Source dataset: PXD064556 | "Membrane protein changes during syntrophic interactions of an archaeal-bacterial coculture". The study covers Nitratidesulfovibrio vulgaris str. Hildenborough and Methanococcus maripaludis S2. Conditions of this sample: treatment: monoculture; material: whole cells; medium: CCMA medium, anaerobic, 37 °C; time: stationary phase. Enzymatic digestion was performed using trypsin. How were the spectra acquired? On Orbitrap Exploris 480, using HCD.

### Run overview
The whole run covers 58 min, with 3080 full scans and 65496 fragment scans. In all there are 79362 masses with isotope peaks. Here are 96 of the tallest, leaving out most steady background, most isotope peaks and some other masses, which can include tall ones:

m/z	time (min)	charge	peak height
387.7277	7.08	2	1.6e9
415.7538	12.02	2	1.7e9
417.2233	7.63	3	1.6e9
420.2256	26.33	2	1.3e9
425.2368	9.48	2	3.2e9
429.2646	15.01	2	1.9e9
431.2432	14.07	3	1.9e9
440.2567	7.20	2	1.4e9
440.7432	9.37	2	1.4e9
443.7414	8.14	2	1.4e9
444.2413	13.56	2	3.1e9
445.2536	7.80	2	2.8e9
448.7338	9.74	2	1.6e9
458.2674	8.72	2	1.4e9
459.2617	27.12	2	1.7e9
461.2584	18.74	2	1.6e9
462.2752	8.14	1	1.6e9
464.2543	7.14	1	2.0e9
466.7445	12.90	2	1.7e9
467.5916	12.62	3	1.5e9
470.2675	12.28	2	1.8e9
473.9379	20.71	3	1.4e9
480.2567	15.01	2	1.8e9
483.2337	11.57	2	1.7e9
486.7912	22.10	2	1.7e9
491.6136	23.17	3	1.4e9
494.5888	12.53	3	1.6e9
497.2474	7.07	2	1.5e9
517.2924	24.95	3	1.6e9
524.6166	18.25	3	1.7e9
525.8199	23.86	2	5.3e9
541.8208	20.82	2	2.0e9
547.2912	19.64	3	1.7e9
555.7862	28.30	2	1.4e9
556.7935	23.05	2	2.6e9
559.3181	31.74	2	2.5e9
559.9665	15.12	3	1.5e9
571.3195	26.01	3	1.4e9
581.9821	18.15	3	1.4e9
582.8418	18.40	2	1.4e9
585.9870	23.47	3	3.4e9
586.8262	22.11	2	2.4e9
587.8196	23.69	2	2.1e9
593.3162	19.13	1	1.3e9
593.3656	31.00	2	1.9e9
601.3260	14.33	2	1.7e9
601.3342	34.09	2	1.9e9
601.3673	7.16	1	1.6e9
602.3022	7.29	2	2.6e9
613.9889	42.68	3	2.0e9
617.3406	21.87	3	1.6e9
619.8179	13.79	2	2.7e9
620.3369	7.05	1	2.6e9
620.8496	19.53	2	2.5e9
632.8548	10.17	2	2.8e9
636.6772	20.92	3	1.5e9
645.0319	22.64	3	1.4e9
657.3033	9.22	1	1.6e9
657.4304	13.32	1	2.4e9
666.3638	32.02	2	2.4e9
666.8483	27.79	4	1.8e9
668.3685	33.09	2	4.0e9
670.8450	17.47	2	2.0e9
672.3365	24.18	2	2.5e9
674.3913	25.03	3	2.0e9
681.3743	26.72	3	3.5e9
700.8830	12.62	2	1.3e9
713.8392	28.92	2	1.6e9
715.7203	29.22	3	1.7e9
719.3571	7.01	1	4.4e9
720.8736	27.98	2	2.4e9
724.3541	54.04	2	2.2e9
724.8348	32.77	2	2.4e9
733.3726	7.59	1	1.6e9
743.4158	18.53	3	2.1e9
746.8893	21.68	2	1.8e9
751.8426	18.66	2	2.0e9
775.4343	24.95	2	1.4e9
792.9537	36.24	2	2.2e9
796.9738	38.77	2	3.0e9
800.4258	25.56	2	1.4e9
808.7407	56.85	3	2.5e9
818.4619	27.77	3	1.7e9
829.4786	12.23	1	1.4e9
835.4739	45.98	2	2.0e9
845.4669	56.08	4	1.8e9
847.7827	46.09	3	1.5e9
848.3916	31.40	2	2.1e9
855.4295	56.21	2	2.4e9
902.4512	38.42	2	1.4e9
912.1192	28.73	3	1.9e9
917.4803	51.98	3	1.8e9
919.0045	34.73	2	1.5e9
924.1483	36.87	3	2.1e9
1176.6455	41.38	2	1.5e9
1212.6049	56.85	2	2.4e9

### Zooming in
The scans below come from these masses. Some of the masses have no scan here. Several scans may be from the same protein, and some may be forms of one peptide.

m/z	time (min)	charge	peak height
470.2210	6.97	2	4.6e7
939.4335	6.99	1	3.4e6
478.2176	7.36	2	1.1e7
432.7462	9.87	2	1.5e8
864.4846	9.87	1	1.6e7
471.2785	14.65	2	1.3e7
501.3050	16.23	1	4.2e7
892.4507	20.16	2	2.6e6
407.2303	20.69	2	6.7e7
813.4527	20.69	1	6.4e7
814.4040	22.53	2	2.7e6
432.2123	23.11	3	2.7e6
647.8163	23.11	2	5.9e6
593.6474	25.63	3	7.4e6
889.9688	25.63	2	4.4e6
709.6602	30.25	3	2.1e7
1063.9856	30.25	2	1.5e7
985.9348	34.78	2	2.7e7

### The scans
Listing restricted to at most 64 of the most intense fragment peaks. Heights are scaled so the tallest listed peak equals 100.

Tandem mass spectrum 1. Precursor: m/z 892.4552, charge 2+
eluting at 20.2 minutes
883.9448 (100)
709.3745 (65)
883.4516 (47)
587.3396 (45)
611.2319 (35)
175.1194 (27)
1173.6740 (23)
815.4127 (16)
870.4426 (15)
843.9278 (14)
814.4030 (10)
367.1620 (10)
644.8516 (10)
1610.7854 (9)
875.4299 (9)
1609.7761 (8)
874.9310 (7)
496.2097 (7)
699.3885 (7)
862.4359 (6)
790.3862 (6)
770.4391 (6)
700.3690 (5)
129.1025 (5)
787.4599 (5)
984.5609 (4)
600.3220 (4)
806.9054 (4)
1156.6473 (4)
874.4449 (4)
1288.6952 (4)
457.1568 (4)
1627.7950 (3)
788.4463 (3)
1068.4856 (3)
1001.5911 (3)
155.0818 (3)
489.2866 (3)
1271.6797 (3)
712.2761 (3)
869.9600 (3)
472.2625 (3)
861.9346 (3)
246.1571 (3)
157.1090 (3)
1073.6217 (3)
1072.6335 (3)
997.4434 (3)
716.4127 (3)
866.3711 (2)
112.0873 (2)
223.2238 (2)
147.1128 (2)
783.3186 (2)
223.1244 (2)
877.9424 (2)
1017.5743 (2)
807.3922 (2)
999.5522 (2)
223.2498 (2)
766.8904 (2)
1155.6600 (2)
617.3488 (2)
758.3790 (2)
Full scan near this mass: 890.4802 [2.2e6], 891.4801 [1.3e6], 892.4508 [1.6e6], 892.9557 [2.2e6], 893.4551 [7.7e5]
Likeliest peptide: PGPDEDTATIAVQSARR - 99%
Source protein: Hydroxymethylglutaryl-CoA synthase (MMP1211, Q6LXY3)
What each peak is:
y1: 175.1194
y4: 489.2866
y5: 617.3488
y6: 716.4127
y7: 787.4599
y9: 1001.5911
y10: 1072.6335
y11: 1173.6740
y11 2+: 587.3396
y12: 1288.6952
y12 2+: 644.8516
y13 2+: 709.3745
y14 2+: 766.8904
y15 2+: 815.4127
y16 2+: 843.9278
b2: 155.0818
b4: 367.1620
b5: 496.2097
b6: 611.2319
b7: 712.2761
b8: 783.3186
b10: 997.4434
b11: 1068.4856
b16: 1609.7761
y1-H2O: 157.1090
y4-NH3: 472.2625
y5-NH3: 600.3220
y6-NH3: 699.3885
y7-NH3: 770.4391
y9-NH3: 984.5609
y11-H2O: 1155.6600
y11-NH3: 1156.6473
y12-NH3: 1271.6797
y13-H2O 2+: 700.3690
y14-NH3 2+: 758.3790
y15-NH3 2+: 806.9054
precursor-H2O 2+: 883.4516
precursor-NH3 2+: 883.9448
int PDED: 457.1568
R-NH3 immonium: 112.0873
b16 M+1: 1610.7854

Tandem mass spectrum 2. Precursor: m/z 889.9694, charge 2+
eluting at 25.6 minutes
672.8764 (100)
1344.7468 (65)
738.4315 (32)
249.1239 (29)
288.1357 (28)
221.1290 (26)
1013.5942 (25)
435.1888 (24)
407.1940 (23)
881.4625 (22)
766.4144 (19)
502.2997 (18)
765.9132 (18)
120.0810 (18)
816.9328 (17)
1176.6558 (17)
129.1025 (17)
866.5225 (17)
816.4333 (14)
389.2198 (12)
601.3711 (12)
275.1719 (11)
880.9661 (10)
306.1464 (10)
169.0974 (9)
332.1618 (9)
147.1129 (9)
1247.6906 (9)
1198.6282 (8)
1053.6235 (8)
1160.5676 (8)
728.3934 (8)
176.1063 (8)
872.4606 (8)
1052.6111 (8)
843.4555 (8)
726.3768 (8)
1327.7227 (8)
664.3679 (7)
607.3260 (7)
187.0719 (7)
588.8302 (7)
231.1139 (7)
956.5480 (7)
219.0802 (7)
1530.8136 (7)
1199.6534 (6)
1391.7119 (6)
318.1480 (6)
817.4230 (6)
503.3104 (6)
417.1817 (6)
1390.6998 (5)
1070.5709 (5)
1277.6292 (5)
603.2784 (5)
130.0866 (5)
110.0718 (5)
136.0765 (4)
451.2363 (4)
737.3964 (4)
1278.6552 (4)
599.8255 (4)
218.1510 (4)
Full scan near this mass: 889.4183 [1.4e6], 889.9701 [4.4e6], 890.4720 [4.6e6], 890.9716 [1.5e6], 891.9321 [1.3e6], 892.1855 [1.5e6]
Likeliest peptide: FTGEPAYFKHVLNGAK - 99%
Source protein: Hydroxymethylglutaryl-CoA synthase (MMP1211, Q6LXY3) (or a close relative)
What each peak is:
y1: 147.1129
y2: 218.1510
y3: 275.1719
y4: 389.2198
y5: 502.2997
y6: 601.3711
y7: 738.4315
y8: 866.5225
y9: 1013.5942
y10: 1176.6558
y10 2+: 588.8302
y11: 1247.6906
y12: 1344.7468
y12 2+: 672.8764
y13 2+: 737.3964
y14: 1530.8136
y14 2+: 765.9132
y15 2+: 816.4333
b2: 249.1239
b3: 306.1464
b4: 435.1888
b6: 603.2784
b11: 1277.6292
y1-H2O: 129.1025
y1-NH3: 130.0866
y12-NH3: 1327.7227
y12-NH3 2+: 664.3679
y13-H2O 2+: 728.3934
b2-H2O: 231.1139
b3-H2O: 288.1357
b4-H2O: 417.1817
b10-H2O: 1160.5676
a2: 221.1290
a4: 407.1940
precursor-H2O 2+: 880.9661
precursor-NH3 2+: 881.4625
int PA: 169.0974
int GE: 187.0719
int PAY: 332.1618
int PAYFK: 607.3260
H immonium: 110.0718
F immonium: 120.0810
Y immonium: 136.0765
y14 2+ M+1: 766.4144
y15 2+ M+1: 816.9328

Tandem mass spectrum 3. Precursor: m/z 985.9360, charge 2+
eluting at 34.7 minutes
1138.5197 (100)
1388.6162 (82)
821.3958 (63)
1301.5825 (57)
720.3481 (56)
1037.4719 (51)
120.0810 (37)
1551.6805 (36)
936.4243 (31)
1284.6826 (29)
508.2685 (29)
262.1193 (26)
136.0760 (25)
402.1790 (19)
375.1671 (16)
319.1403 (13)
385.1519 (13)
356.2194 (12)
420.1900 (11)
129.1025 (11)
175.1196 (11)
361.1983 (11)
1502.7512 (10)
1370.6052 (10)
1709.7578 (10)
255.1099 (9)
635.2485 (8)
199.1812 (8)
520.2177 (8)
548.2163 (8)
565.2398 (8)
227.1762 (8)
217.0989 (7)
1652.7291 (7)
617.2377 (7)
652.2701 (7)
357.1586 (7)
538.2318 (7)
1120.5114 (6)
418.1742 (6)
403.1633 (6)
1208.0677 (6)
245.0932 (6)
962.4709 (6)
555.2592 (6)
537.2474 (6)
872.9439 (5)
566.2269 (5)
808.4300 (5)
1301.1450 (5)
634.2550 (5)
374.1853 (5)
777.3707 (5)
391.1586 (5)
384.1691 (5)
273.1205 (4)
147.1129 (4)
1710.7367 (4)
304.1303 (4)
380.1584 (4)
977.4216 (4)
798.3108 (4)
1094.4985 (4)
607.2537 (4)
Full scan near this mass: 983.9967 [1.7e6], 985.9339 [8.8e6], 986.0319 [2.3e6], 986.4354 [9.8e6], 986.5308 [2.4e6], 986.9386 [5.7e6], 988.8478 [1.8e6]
Likeliest peptide: FNGTYSYTTDTPDFWR - 99%
Source protein: Hydroxymethylglutaryl-CoA synthase (MMP1211, Q6LXY3) (or a close relative)
What each peak is:
y1: 175.1196
y2: 361.1983
y3: 508.2685
y5: 720.3481
y6: 821.3958
y7: 936.4243
y8: 1037.4719
y9: 1138.5197
y10: 1301.5825
y11: 1388.6162
y12: 1551.6805
y13: 1652.7291
y14: 1709.7578
b2: 262.1193
b3: 319.1403
b4: 420.1900
y9-H2O: 1120.5114
y11-H2O: 1370.6052
b2-NH3: 245.0932
b4-H2O: 402.1790
b4-NH3: 403.1633
b5-H2O: 565.2398
b5-NH3: 566.2269
b6-H2O: 652.2701
precursor-NH3 2+: 977.4216
int NGT-H2O: 255.1099
int NGT: 273.1205
F immonium: 120.0810
Y immonium: 136.0760

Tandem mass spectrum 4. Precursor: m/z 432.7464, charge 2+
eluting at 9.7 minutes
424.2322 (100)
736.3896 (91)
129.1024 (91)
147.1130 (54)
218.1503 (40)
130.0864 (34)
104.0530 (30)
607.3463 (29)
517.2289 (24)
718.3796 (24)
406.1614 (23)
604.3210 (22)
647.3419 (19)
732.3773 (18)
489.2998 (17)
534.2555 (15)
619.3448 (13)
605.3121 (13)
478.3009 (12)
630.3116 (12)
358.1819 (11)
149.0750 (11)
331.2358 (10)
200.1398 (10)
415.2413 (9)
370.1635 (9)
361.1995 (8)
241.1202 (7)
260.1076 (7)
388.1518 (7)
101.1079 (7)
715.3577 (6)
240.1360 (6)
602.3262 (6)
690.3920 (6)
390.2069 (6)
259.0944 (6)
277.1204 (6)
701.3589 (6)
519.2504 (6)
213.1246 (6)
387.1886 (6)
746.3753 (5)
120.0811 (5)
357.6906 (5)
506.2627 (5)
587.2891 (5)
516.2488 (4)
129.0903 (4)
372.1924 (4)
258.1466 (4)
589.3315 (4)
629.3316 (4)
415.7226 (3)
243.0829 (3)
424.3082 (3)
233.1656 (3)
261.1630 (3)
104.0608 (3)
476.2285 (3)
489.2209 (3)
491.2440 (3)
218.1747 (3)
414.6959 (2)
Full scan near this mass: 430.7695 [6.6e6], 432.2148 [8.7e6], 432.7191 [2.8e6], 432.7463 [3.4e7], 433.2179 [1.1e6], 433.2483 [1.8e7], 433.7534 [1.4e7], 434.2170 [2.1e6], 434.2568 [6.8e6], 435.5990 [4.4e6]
Likeliest peptide: KEEFIAK - 99%
Source protein: Hydroxymethylglutaryl-CoA synthase (MMP1211, Q6LXY3)
What each peak is:
y1: 147.1130
y2: 218.1503
y3: 331.2358
y4: 478.3009
y5: 607.3463
y6: 736.3896
b2: 258.1466
b3: 387.1886
b4: 534.2555
b5: 647.3419
b6: 718.3796
y1-H2O: 129.1024
y1-NH3: 130.0864
y2-H2O: 200.1398
y5-H2O: 589.3315
b2-H2O: 240.1360
b2-NH3: 241.1202
b3-NH3: 370.1635
b4-H2O: 516.2488
b4-NH3: 517.2289
b5-H2O: 629.3316
b5-NH3: 630.3116
b6-NH3: 701.3589
a1: 101.1079
a4: 506.2627
a5: 619.3448
precursor-NH3 2+: 424.2322
int FI-CO: 233.1656
int EE: 259.0944
int FI: 261.1630
int EF: 277.1204
int EEF-H2O: 388.1518
int EEF: 406.1614
int EEFI: 519.2504
F immonium: 120.0811

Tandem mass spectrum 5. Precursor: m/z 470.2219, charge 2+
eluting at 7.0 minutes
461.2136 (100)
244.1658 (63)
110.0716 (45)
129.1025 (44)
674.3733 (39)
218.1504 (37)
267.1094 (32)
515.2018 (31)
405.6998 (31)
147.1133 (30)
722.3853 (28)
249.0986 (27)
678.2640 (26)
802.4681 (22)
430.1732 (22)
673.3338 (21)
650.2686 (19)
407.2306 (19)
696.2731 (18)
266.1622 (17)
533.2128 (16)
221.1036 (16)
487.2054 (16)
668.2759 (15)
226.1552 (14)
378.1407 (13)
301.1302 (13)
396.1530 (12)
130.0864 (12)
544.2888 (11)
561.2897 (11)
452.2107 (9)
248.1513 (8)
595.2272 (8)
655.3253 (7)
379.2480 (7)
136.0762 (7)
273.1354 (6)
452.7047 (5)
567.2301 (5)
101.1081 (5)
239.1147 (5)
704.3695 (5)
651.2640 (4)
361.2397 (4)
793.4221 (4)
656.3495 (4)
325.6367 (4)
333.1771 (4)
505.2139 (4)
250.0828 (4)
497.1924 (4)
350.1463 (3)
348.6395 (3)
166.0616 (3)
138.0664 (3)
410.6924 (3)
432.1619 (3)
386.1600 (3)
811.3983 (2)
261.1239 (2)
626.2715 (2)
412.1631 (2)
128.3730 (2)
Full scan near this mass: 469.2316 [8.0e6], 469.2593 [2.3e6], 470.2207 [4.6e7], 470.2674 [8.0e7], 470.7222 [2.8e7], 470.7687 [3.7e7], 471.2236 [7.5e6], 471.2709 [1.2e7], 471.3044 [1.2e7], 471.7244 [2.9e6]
Likeliest peptide: EHEHYPK - 99%
Source protein: Hydroxymethylglutaryl-CoA synthase (MMP1211, Q6LXY3) (or a close relative)
What each peak is:
y1: 147.1133
y2: 244.1658
y3: 407.2306
y4: 544.2888
y5: 673.3338
y6 2+: 405.6998
b2: 267.1094
b3: 396.1530
b4: 533.2128
b5: 696.2731
b5 2+: 348.6395
y1-H2O: 129.1025
y1-NH3: 130.0864
y2-H2O: 226.1552
y5-H2O: 655.3253
b2-H2O: 249.0986
b3-H2O: 378.1407
b4-H2O: 515.2018
b5-H2O: 678.2640
a2: 239.1147
a4: 505.2139
a5: 668.2759
precursor-H2O 2+: 461.2136
int YP: 261.1239
int HY-CO: 273.1354
int HY: 301.1302
int EHY-H2O: 412.1631
int EHY: 430.1732
int HEHY: 567.2301
K immonium: 101.1081
H immonium: 110.0716
Y immonium: 136.0762
Probably co-isolated: HKIVEDAK [z=2] - y2 218.1504, b2 266.1622, y3 333.1771, b3 379.2480, y5 561.2897, y6 674.3733, b6 722.3853, b7 793.4221, y7 802.4681

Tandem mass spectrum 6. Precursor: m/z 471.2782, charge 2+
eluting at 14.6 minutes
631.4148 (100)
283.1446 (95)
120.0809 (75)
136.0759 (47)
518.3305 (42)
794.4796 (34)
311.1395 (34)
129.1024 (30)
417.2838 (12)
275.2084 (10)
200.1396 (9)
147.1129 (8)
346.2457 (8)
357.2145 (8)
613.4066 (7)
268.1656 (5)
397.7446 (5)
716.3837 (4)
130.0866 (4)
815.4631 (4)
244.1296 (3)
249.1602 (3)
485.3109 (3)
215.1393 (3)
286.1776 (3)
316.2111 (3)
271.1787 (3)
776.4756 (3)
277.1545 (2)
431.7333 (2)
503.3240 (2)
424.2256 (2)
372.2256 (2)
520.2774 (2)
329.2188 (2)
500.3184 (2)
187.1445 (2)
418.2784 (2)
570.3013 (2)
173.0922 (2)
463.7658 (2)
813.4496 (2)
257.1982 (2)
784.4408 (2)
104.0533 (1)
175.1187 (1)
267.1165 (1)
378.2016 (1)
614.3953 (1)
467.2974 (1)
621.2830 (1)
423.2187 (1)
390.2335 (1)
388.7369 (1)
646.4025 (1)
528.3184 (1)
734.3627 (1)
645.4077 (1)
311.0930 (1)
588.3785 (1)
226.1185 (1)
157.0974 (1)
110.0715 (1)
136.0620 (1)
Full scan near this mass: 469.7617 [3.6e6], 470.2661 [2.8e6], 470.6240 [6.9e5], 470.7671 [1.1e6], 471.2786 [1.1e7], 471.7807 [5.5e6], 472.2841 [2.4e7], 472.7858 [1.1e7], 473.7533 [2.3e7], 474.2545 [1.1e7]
Likeliest peptide: FYLTAAKK - 99%
Source protein: Hydroxymethylglutaryl-CoA synthase (MMP1211, Q6LXY3)
What each peak is:
y1: 147.1129
y2: 275.2084
y3: 346.2457
y4: 417.2838
y5: 518.3305
y6: 631.4148
y6 2+: 316.2111
y7: 794.4796
y7 2+: 397.7446
b2: 311.1395
b3: 424.2256
y1-H2O: 129.1024
y1-NH3: 130.0866
y2-H2O: 257.1982
y3-NH3: 329.2188
y5-H2O: 500.3184
y6-H2O: 613.4066
y7-H2O: 776.4756
y7-H2O 2+: 388.7369
a2: 283.1446
int TA: 173.0922
int LT-CO: 187.1445
int AK: 200.1396
int LT: 215.1393
int TAA-H2O: 226.1185
int TAA: 244.1296
int YL-CO: 249.1602
int LTA-H2O: 268.1656
int AAK: 271.1787
int YL: 277.1545
int LTA: 286.1776
int LTAA: 357.2145
int TAAK: 372.2256
int YLT: 378.2016
F immonium: 120.0809
Y immonium: 136.0759

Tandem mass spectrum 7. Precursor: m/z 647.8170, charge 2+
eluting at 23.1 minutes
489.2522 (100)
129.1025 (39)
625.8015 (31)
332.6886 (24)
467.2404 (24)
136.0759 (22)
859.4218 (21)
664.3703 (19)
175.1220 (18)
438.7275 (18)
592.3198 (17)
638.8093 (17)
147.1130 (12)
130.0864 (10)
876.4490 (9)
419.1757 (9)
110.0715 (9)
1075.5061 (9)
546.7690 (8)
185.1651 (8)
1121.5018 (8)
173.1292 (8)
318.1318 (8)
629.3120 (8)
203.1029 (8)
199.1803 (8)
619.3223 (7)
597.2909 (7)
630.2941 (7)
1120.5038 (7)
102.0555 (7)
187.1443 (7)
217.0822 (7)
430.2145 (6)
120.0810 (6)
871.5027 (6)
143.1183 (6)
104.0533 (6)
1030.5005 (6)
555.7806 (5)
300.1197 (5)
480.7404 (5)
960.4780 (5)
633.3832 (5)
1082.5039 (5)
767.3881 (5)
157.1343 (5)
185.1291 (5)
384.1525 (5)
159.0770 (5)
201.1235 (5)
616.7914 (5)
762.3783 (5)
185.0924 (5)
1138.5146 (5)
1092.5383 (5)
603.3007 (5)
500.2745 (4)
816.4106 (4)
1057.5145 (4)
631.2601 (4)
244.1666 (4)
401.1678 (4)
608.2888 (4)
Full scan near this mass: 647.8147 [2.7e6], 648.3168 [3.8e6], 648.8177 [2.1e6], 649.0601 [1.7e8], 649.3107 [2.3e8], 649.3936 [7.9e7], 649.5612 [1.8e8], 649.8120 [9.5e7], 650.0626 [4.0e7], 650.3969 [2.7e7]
Likeliest peptide: TTDTPDFWRR - 99%
Source protein: Hydroxymethylglutaryl-CoA synthase (MMP1211, Q6LXY3) (or a close relative)
What each peak is:
y1: 175.1220
y4: 664.3703
y6: 876.4490
y6 2+: 438.7275
y7 2+: 489.2522
y8: 1092.5383
y8 2+: 546.7690
y9 2+: 597.2909
b2: 203.1029
b3: 318.1318
b4: 419.1757
b6: 631.2601
b9: 1120.5038
y3-NH3: 500.2745
y5-NH3: 762.3783
y6-NH3: 859.4218
y6-NH3 2+: 430.2145
y7-NH3: 960.4780
y7-NH3 2+: 480.7404
y8-NH3: 1075.5061
b2-H2O: 185.0924
b3-H2O: 300.1197
b4-H2O: 401.1678
precursor-H2O 2+: 638.8093
int TD: 217.0822
F immonium: 120.0810
b9 M+1: 1121.5018

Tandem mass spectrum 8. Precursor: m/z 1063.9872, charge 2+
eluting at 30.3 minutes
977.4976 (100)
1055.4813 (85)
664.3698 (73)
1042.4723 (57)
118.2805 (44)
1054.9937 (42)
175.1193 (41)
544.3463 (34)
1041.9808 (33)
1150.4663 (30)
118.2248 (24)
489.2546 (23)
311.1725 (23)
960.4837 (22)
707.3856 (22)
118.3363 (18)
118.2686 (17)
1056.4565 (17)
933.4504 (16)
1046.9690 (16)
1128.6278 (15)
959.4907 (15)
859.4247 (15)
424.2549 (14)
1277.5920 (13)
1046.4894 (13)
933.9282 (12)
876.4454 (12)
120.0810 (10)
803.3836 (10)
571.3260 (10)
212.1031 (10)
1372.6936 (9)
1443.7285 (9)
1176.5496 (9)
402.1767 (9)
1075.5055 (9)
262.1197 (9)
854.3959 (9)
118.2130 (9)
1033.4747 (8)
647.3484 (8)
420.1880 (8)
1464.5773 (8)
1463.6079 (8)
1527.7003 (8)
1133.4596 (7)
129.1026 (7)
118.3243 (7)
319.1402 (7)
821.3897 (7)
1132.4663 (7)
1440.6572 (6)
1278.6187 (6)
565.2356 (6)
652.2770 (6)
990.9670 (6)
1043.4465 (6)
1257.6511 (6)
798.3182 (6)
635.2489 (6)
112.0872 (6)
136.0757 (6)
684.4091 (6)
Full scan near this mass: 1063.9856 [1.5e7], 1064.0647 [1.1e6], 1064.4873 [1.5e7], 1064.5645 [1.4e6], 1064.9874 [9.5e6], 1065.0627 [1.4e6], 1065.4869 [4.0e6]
Against scan 3, the neutral mass is about 156.10 Da heavier. Shared peaks include scan 3's b2, b3, b4 and y1. Shifted by that mass: that scan's y3 to 664.3698 (y4 here), y5 to 876.4454 (y6 here), y6 to 977.4976 (y7 here).
Likeliest peptide: FNGTYSYTTDTPDFWRR - 90%
Source protein: Hydroxymethylglutaryl-CoA synthase (MMP1211, Q6LXY3) (or a close relative)
What each peak is:
y1: 175.1193
y4: 664.3698
y6: 876.4454
y7: 977.4976
y13 2+: 854.3959
b2: 262.1197
b3: 319.1402
b4: 420.1880
b10: 1150.4663
b13: 1463.6079
y4-NH3: 647.3484
y6-NH3: 859.4247
y7-H2O: 959.4907
y8-NH3: 1075.5055
y9-NH3: 1176.5496
y10-NH3: 1277.5920
y11-NH3: 1440.6572
y12-NH3: 1527.7003
b4-H2O: 402.1767
b5-H2O: 565.2356
b6-H2O: 652.2770
b10-H2O: 1132.4663
precursor-NH3 2+: 1055.4813
R-NH3 immonium: 112.0872
F immonium: 120.0810
Y immonium: 136.0757

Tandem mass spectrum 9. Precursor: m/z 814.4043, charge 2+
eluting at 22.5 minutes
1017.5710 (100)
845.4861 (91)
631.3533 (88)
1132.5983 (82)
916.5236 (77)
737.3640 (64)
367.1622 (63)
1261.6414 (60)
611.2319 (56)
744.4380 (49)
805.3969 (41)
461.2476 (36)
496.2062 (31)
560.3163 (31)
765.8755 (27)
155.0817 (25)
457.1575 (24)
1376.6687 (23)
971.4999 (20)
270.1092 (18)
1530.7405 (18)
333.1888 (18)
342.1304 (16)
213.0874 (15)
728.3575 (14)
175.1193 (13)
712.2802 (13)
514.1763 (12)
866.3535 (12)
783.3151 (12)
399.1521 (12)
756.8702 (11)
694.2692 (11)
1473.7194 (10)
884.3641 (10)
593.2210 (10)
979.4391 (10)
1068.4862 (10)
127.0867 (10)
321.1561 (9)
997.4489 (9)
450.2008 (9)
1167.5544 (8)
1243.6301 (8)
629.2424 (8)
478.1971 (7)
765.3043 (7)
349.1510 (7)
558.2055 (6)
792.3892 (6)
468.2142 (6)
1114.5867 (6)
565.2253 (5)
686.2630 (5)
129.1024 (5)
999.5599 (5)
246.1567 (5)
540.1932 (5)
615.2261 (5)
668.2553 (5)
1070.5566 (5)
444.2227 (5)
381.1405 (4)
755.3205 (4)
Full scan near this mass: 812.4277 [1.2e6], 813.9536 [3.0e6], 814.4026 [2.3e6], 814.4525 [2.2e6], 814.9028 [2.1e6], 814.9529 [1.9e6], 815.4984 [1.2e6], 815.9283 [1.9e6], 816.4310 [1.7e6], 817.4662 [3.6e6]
Compared with scan 1, the neutral mass is about 156.10 Da lighter. Recurring here: that scan's b4, b5, b6, b7, b8, b10, b11 and y1. Shifted by that mass: scan 1's y4 to 333.1888 (y3 here), y5 to 461.2476 (y4 here), y6 to 560.3163 (y5 here), y7 to 631.3533 (y6 here), y9 to 845.4861 (y8 here).
Likeliest peptide: PGPDEDTATIAVQSAR - 99%
Source protein: Hydroxymethylglutaryl-CoA synthase (MMP1211, Q6LXY3)
What each peak is:
y1: 175.1193
y2: 246.1567
y3: 333.1888
y4: 461.2476
y5: 560.3163
y6: 631.3533
y7: 744.4380
y8: 845.4861
y9: 916.5236
y10: 1017.5710
y11: 1132.5983
y12: 1261.6414
y13: 1376.6687
y14: 1473.7194
y14 2+: 737.3640
y15: 1530.7405
y15 2+: 765.8755
b2: 155.0817
b4: 367.1622
b5: 496.2062
b6: 611.2319
b7: 712.2802
b8: 783.3151
b9: 884.3641
b10: 997.4489
b11: 1068.4862
b12: 1167.5544
y4-NH3: 444.2227
y10-H2O: 999.5599
y11-H2O: 1114.5867
y12-H2O: 1243.6301
y14-H2O 2+: 728.3575
y15-H2O 2+: 756.8702
b4-H2O: 349.1510
b5-H2O: 478.1971
b6-H2O: 593.2210
b7-H2O: 694.2692
b8-H2O: 765.3043
b9-H2O: 866.3535
b10-H2O: 979.4391
a2: 127.0867
a8: 755.3205
precursor-H2O 2+: 805.3969
int PD: 213.0874
int GPD: 270.1092
int PDE: 342.1304
int GPDE: 399.1521
int PDED: 457.1575
int PDEDT: 558.2055
int PDEDTA: 629.2424

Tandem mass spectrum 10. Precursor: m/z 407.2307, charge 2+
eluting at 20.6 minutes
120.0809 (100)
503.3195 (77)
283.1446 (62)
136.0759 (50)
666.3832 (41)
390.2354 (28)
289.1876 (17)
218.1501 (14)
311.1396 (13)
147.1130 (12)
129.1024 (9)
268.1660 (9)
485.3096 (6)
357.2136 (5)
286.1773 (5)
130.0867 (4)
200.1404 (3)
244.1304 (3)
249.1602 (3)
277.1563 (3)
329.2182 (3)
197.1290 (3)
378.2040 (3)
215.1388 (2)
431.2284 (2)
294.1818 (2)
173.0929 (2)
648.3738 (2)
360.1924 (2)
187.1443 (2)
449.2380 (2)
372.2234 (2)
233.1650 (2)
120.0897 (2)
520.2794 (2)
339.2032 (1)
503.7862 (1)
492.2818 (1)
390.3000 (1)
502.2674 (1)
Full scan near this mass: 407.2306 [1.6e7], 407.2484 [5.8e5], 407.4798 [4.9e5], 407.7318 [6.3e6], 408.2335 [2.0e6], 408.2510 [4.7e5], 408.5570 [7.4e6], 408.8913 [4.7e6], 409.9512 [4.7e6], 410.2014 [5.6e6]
Against scan 6, the neutral mass is about 128.10 Da lighter. Recurring here: that scan's b2 and y1. Shifted by that mass: that scan's y3 to 218.1501 (y2 here), y4 to 289.1876 (y3 here), y5 to 390.2354 (y4 here), y6 to 503.3195 (y5 here), y7 to 666.3832 (y6 here).
Likeliest peptide: FYLTAAK - 99%
Source protein: Hydroxymethylglutaryl-CoA synthase (MMP1211, Q6LXY3)
What each peak is:
y1: 147.1130
y2: 218.1501
y3: 289.1876
y4: 390.2354
y5: 503.3195
y6: 666.3832
b2: 311.1396
y1-H2O: 129.1024
y1-NH3: 130.0867
y2-H2O: 200.1404
y4-H2O: 372.2234
y5-H2O: 485.3096
y6-H2O: 648.3738
a2: 283.1446
int TA: 173.0929
int LT-CO: 187.1443
int LT-H2O: 197.1290
int LT: 215.1388
int TAA: 244.1304
int YL-CO: 249.1602
int LTA-H2O: 268.1660
int YL: 277.1563
int LTA: 286.1773
int LTAA: 357.2136
int YLT-H2O: 360.1924
int YLT: 378.2040
int YLTA: 449.2380
F immonium: 120.0809
Y immonium: 136.0759

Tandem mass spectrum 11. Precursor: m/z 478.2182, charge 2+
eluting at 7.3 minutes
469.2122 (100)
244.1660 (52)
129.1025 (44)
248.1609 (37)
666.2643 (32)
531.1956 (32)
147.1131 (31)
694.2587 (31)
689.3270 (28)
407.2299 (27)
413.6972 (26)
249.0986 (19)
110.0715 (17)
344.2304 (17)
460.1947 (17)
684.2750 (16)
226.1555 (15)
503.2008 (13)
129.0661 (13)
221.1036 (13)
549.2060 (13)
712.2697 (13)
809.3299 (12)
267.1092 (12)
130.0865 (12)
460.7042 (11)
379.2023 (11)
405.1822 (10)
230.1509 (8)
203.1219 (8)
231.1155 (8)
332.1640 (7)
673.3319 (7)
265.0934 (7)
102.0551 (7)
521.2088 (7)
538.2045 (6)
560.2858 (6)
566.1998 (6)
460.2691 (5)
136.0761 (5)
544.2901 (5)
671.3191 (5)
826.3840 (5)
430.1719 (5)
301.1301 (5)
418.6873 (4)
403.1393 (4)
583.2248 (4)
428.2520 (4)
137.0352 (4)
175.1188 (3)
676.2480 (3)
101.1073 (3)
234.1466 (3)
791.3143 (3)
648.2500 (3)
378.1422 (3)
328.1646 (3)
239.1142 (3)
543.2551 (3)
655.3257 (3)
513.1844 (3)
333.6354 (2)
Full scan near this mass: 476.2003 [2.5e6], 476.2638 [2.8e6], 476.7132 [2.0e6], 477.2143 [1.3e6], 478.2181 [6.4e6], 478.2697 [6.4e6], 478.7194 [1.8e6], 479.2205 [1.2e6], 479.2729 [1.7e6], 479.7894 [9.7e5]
Against scan 5, the neutral mass is about 15.99 Da heavier. Recurring here: that scan's b2, y1, y2 and y3. Shifted by that mass, divided by the ion's charge: scan 5's b4 to 549.2060, b5 to 712.2697, y4 to 560.2858, y5 to 689.3270, y6 2+ to 413.6972.
Likeliest peptide: EHEH(+15.99)YPK - 75%; else something unlisted - 25%
Source protein: Hydroxymethylglutaryl-CoA synthase (MMP1211, Q6LXY3) (or a close relative), if the peptide is right
What each peak is:
y1: 147.1131
y2: 244.1660
y3: 407.2299
y4: 560.2858
y5: 689.3270
y6: 826.3840
y6 2+: 413.6972
b2: 267.1092
b4: 549.2060
b5: 712.2697
b6: 809.3299
y1-H2O: 129.1025
y1-NH3: 130.0865
y2-H2O: 226.1555
y4-NH3: 543.2551
y5-H2O: 671.3191
y6-NH3 2+: 405.1822
b2-H2O: 249.0986
b3-H2O: 378.1422
b4-H2O: 531.1956
b5-H2O: 694.2587
b6-H2O: 791.3143
a1: 102.0551
a2: 239.1142
a4: 521.2088
a5: 684.2750
precursor-H2O 2+: 469.2122
int HEH(+15.99)Y: 583.2248
K immonium: 101.1073
H immonium: 110.0715
Y immonium: 136.0761

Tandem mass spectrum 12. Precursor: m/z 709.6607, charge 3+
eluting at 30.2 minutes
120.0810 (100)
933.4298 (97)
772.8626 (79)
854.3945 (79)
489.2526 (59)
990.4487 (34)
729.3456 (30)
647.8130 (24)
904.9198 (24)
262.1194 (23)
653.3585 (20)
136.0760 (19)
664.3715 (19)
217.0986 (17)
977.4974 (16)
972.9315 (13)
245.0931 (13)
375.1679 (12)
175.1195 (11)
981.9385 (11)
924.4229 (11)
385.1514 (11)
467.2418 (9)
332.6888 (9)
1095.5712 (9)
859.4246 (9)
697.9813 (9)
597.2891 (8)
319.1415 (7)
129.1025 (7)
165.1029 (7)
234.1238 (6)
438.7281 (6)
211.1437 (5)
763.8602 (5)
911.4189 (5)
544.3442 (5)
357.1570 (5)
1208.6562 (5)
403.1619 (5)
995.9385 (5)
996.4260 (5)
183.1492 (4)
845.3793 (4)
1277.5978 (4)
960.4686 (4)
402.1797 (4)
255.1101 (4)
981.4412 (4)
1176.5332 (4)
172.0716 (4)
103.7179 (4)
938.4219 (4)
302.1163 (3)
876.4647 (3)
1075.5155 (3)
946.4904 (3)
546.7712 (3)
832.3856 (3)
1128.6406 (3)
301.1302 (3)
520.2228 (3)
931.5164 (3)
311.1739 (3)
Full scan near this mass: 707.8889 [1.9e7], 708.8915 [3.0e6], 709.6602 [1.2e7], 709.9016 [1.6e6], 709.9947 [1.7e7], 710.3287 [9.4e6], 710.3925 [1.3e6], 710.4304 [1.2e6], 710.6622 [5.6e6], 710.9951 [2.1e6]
Same neutral mass as scan 8, in a different charge state and at about the same time. Recurring here: scan 8's b2, b3, y1, y4, y7 and y13 2+.
Likeliest peptide: FNGTYSYTTDTPDFWRR - 99%
Source protein: Hydroxymethylglutaryl-CoA synthase (MMP1211, Q6LXY3) (or a close relative)
What each peak is:
y1: 175.1195
y4: 664.3715
y4 2+: 332.6888
y6 2+: 438.7281
y7: 977.4974
y7 2+: 489.2526
y8 2+: 546.7712
y9 2+: 597.2891
y10 2+: 647.8130
y11 2+: 729.3456
y12 2+: 772.8626
y13 2+: 854.3945
y14 2+: 904.9198
y15 2+: 933.4298
y16 2+: 990.4487
b2: 262.1194
b3: 319.1415
y6-NH3: 859.4246
y7-NH3: 960.4686
y10-NH3: 1277.5978
y12-H2O 2+: 763.8602
y15-H2O 2+: 924.4229
y16-H2O 2+: 981.4412
y16-NH3 2+: 981.9385
b2-NH3: 245.0931
b3-H2O: 301.1302
b3-NH3: 302.1163
b4-H2O: 402.1797
b4-NH3: 403.1619
a2: 234.1238
int NG: 172.0716
F immonium: 120.0810
Y immonium: 136.0760

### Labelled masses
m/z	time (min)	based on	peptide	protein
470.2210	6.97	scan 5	EHEHYPK	MMP1211 (or a close relative)
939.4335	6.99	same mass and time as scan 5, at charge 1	EHEHYPK	MMP1211 (or a close relative)
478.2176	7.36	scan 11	EHEH(+15.99)YPK (uncertain)	MMP1211 (or a close relative), if the peptide is right
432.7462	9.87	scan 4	KEEFIAK	MMP1211
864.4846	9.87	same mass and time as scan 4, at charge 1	KEEFIAK	MMP1211
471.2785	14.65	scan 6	FYLTAAKK	MMP1211
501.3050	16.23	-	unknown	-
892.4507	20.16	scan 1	PGPDEDTATIAVQSARR	MMP1211
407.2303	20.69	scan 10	FYLTAAK	MMP1211
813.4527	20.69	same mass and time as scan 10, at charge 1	FYLTAAK	MMP1211
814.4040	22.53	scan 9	PGPDEDTATIAVQSAR	MMP1211
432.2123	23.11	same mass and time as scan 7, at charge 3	TTDTPDFWRR	MMP1211 (or a close relative)
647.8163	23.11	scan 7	TTDTPDFWRR	MMP1211 (or a close relative)
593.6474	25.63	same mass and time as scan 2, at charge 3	FTGEPAYFKHVLNGAK	MMP1211 (or a close relative)
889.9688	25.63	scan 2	FTGEPAYFKHVLNGAK	MMP1211 (or a close relative)
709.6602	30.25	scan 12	FNGTYSYTTDTPDFWRR	MMP1211 (or a close relative)
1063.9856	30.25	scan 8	FNGTYSYTTDTPDFWRR	MMP1211 (or a close relative)
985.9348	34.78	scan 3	FNGTYSYTTDTPDFWR	MMP1211 (or a close relative)

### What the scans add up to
- Scans 1, 2, 3, 4, 5, 6, 7, 8, 9, 10 and 12: 10 peptides of Hydroxymethylglutaryl-CoA synthase (MMP1211, Q6LXY3). These scans cover residues 46-62, 169-199, 204-219 and 244-251 of its 349 residues. 5 of the peptides could also come from a close relative. Scan 11 may belong here too.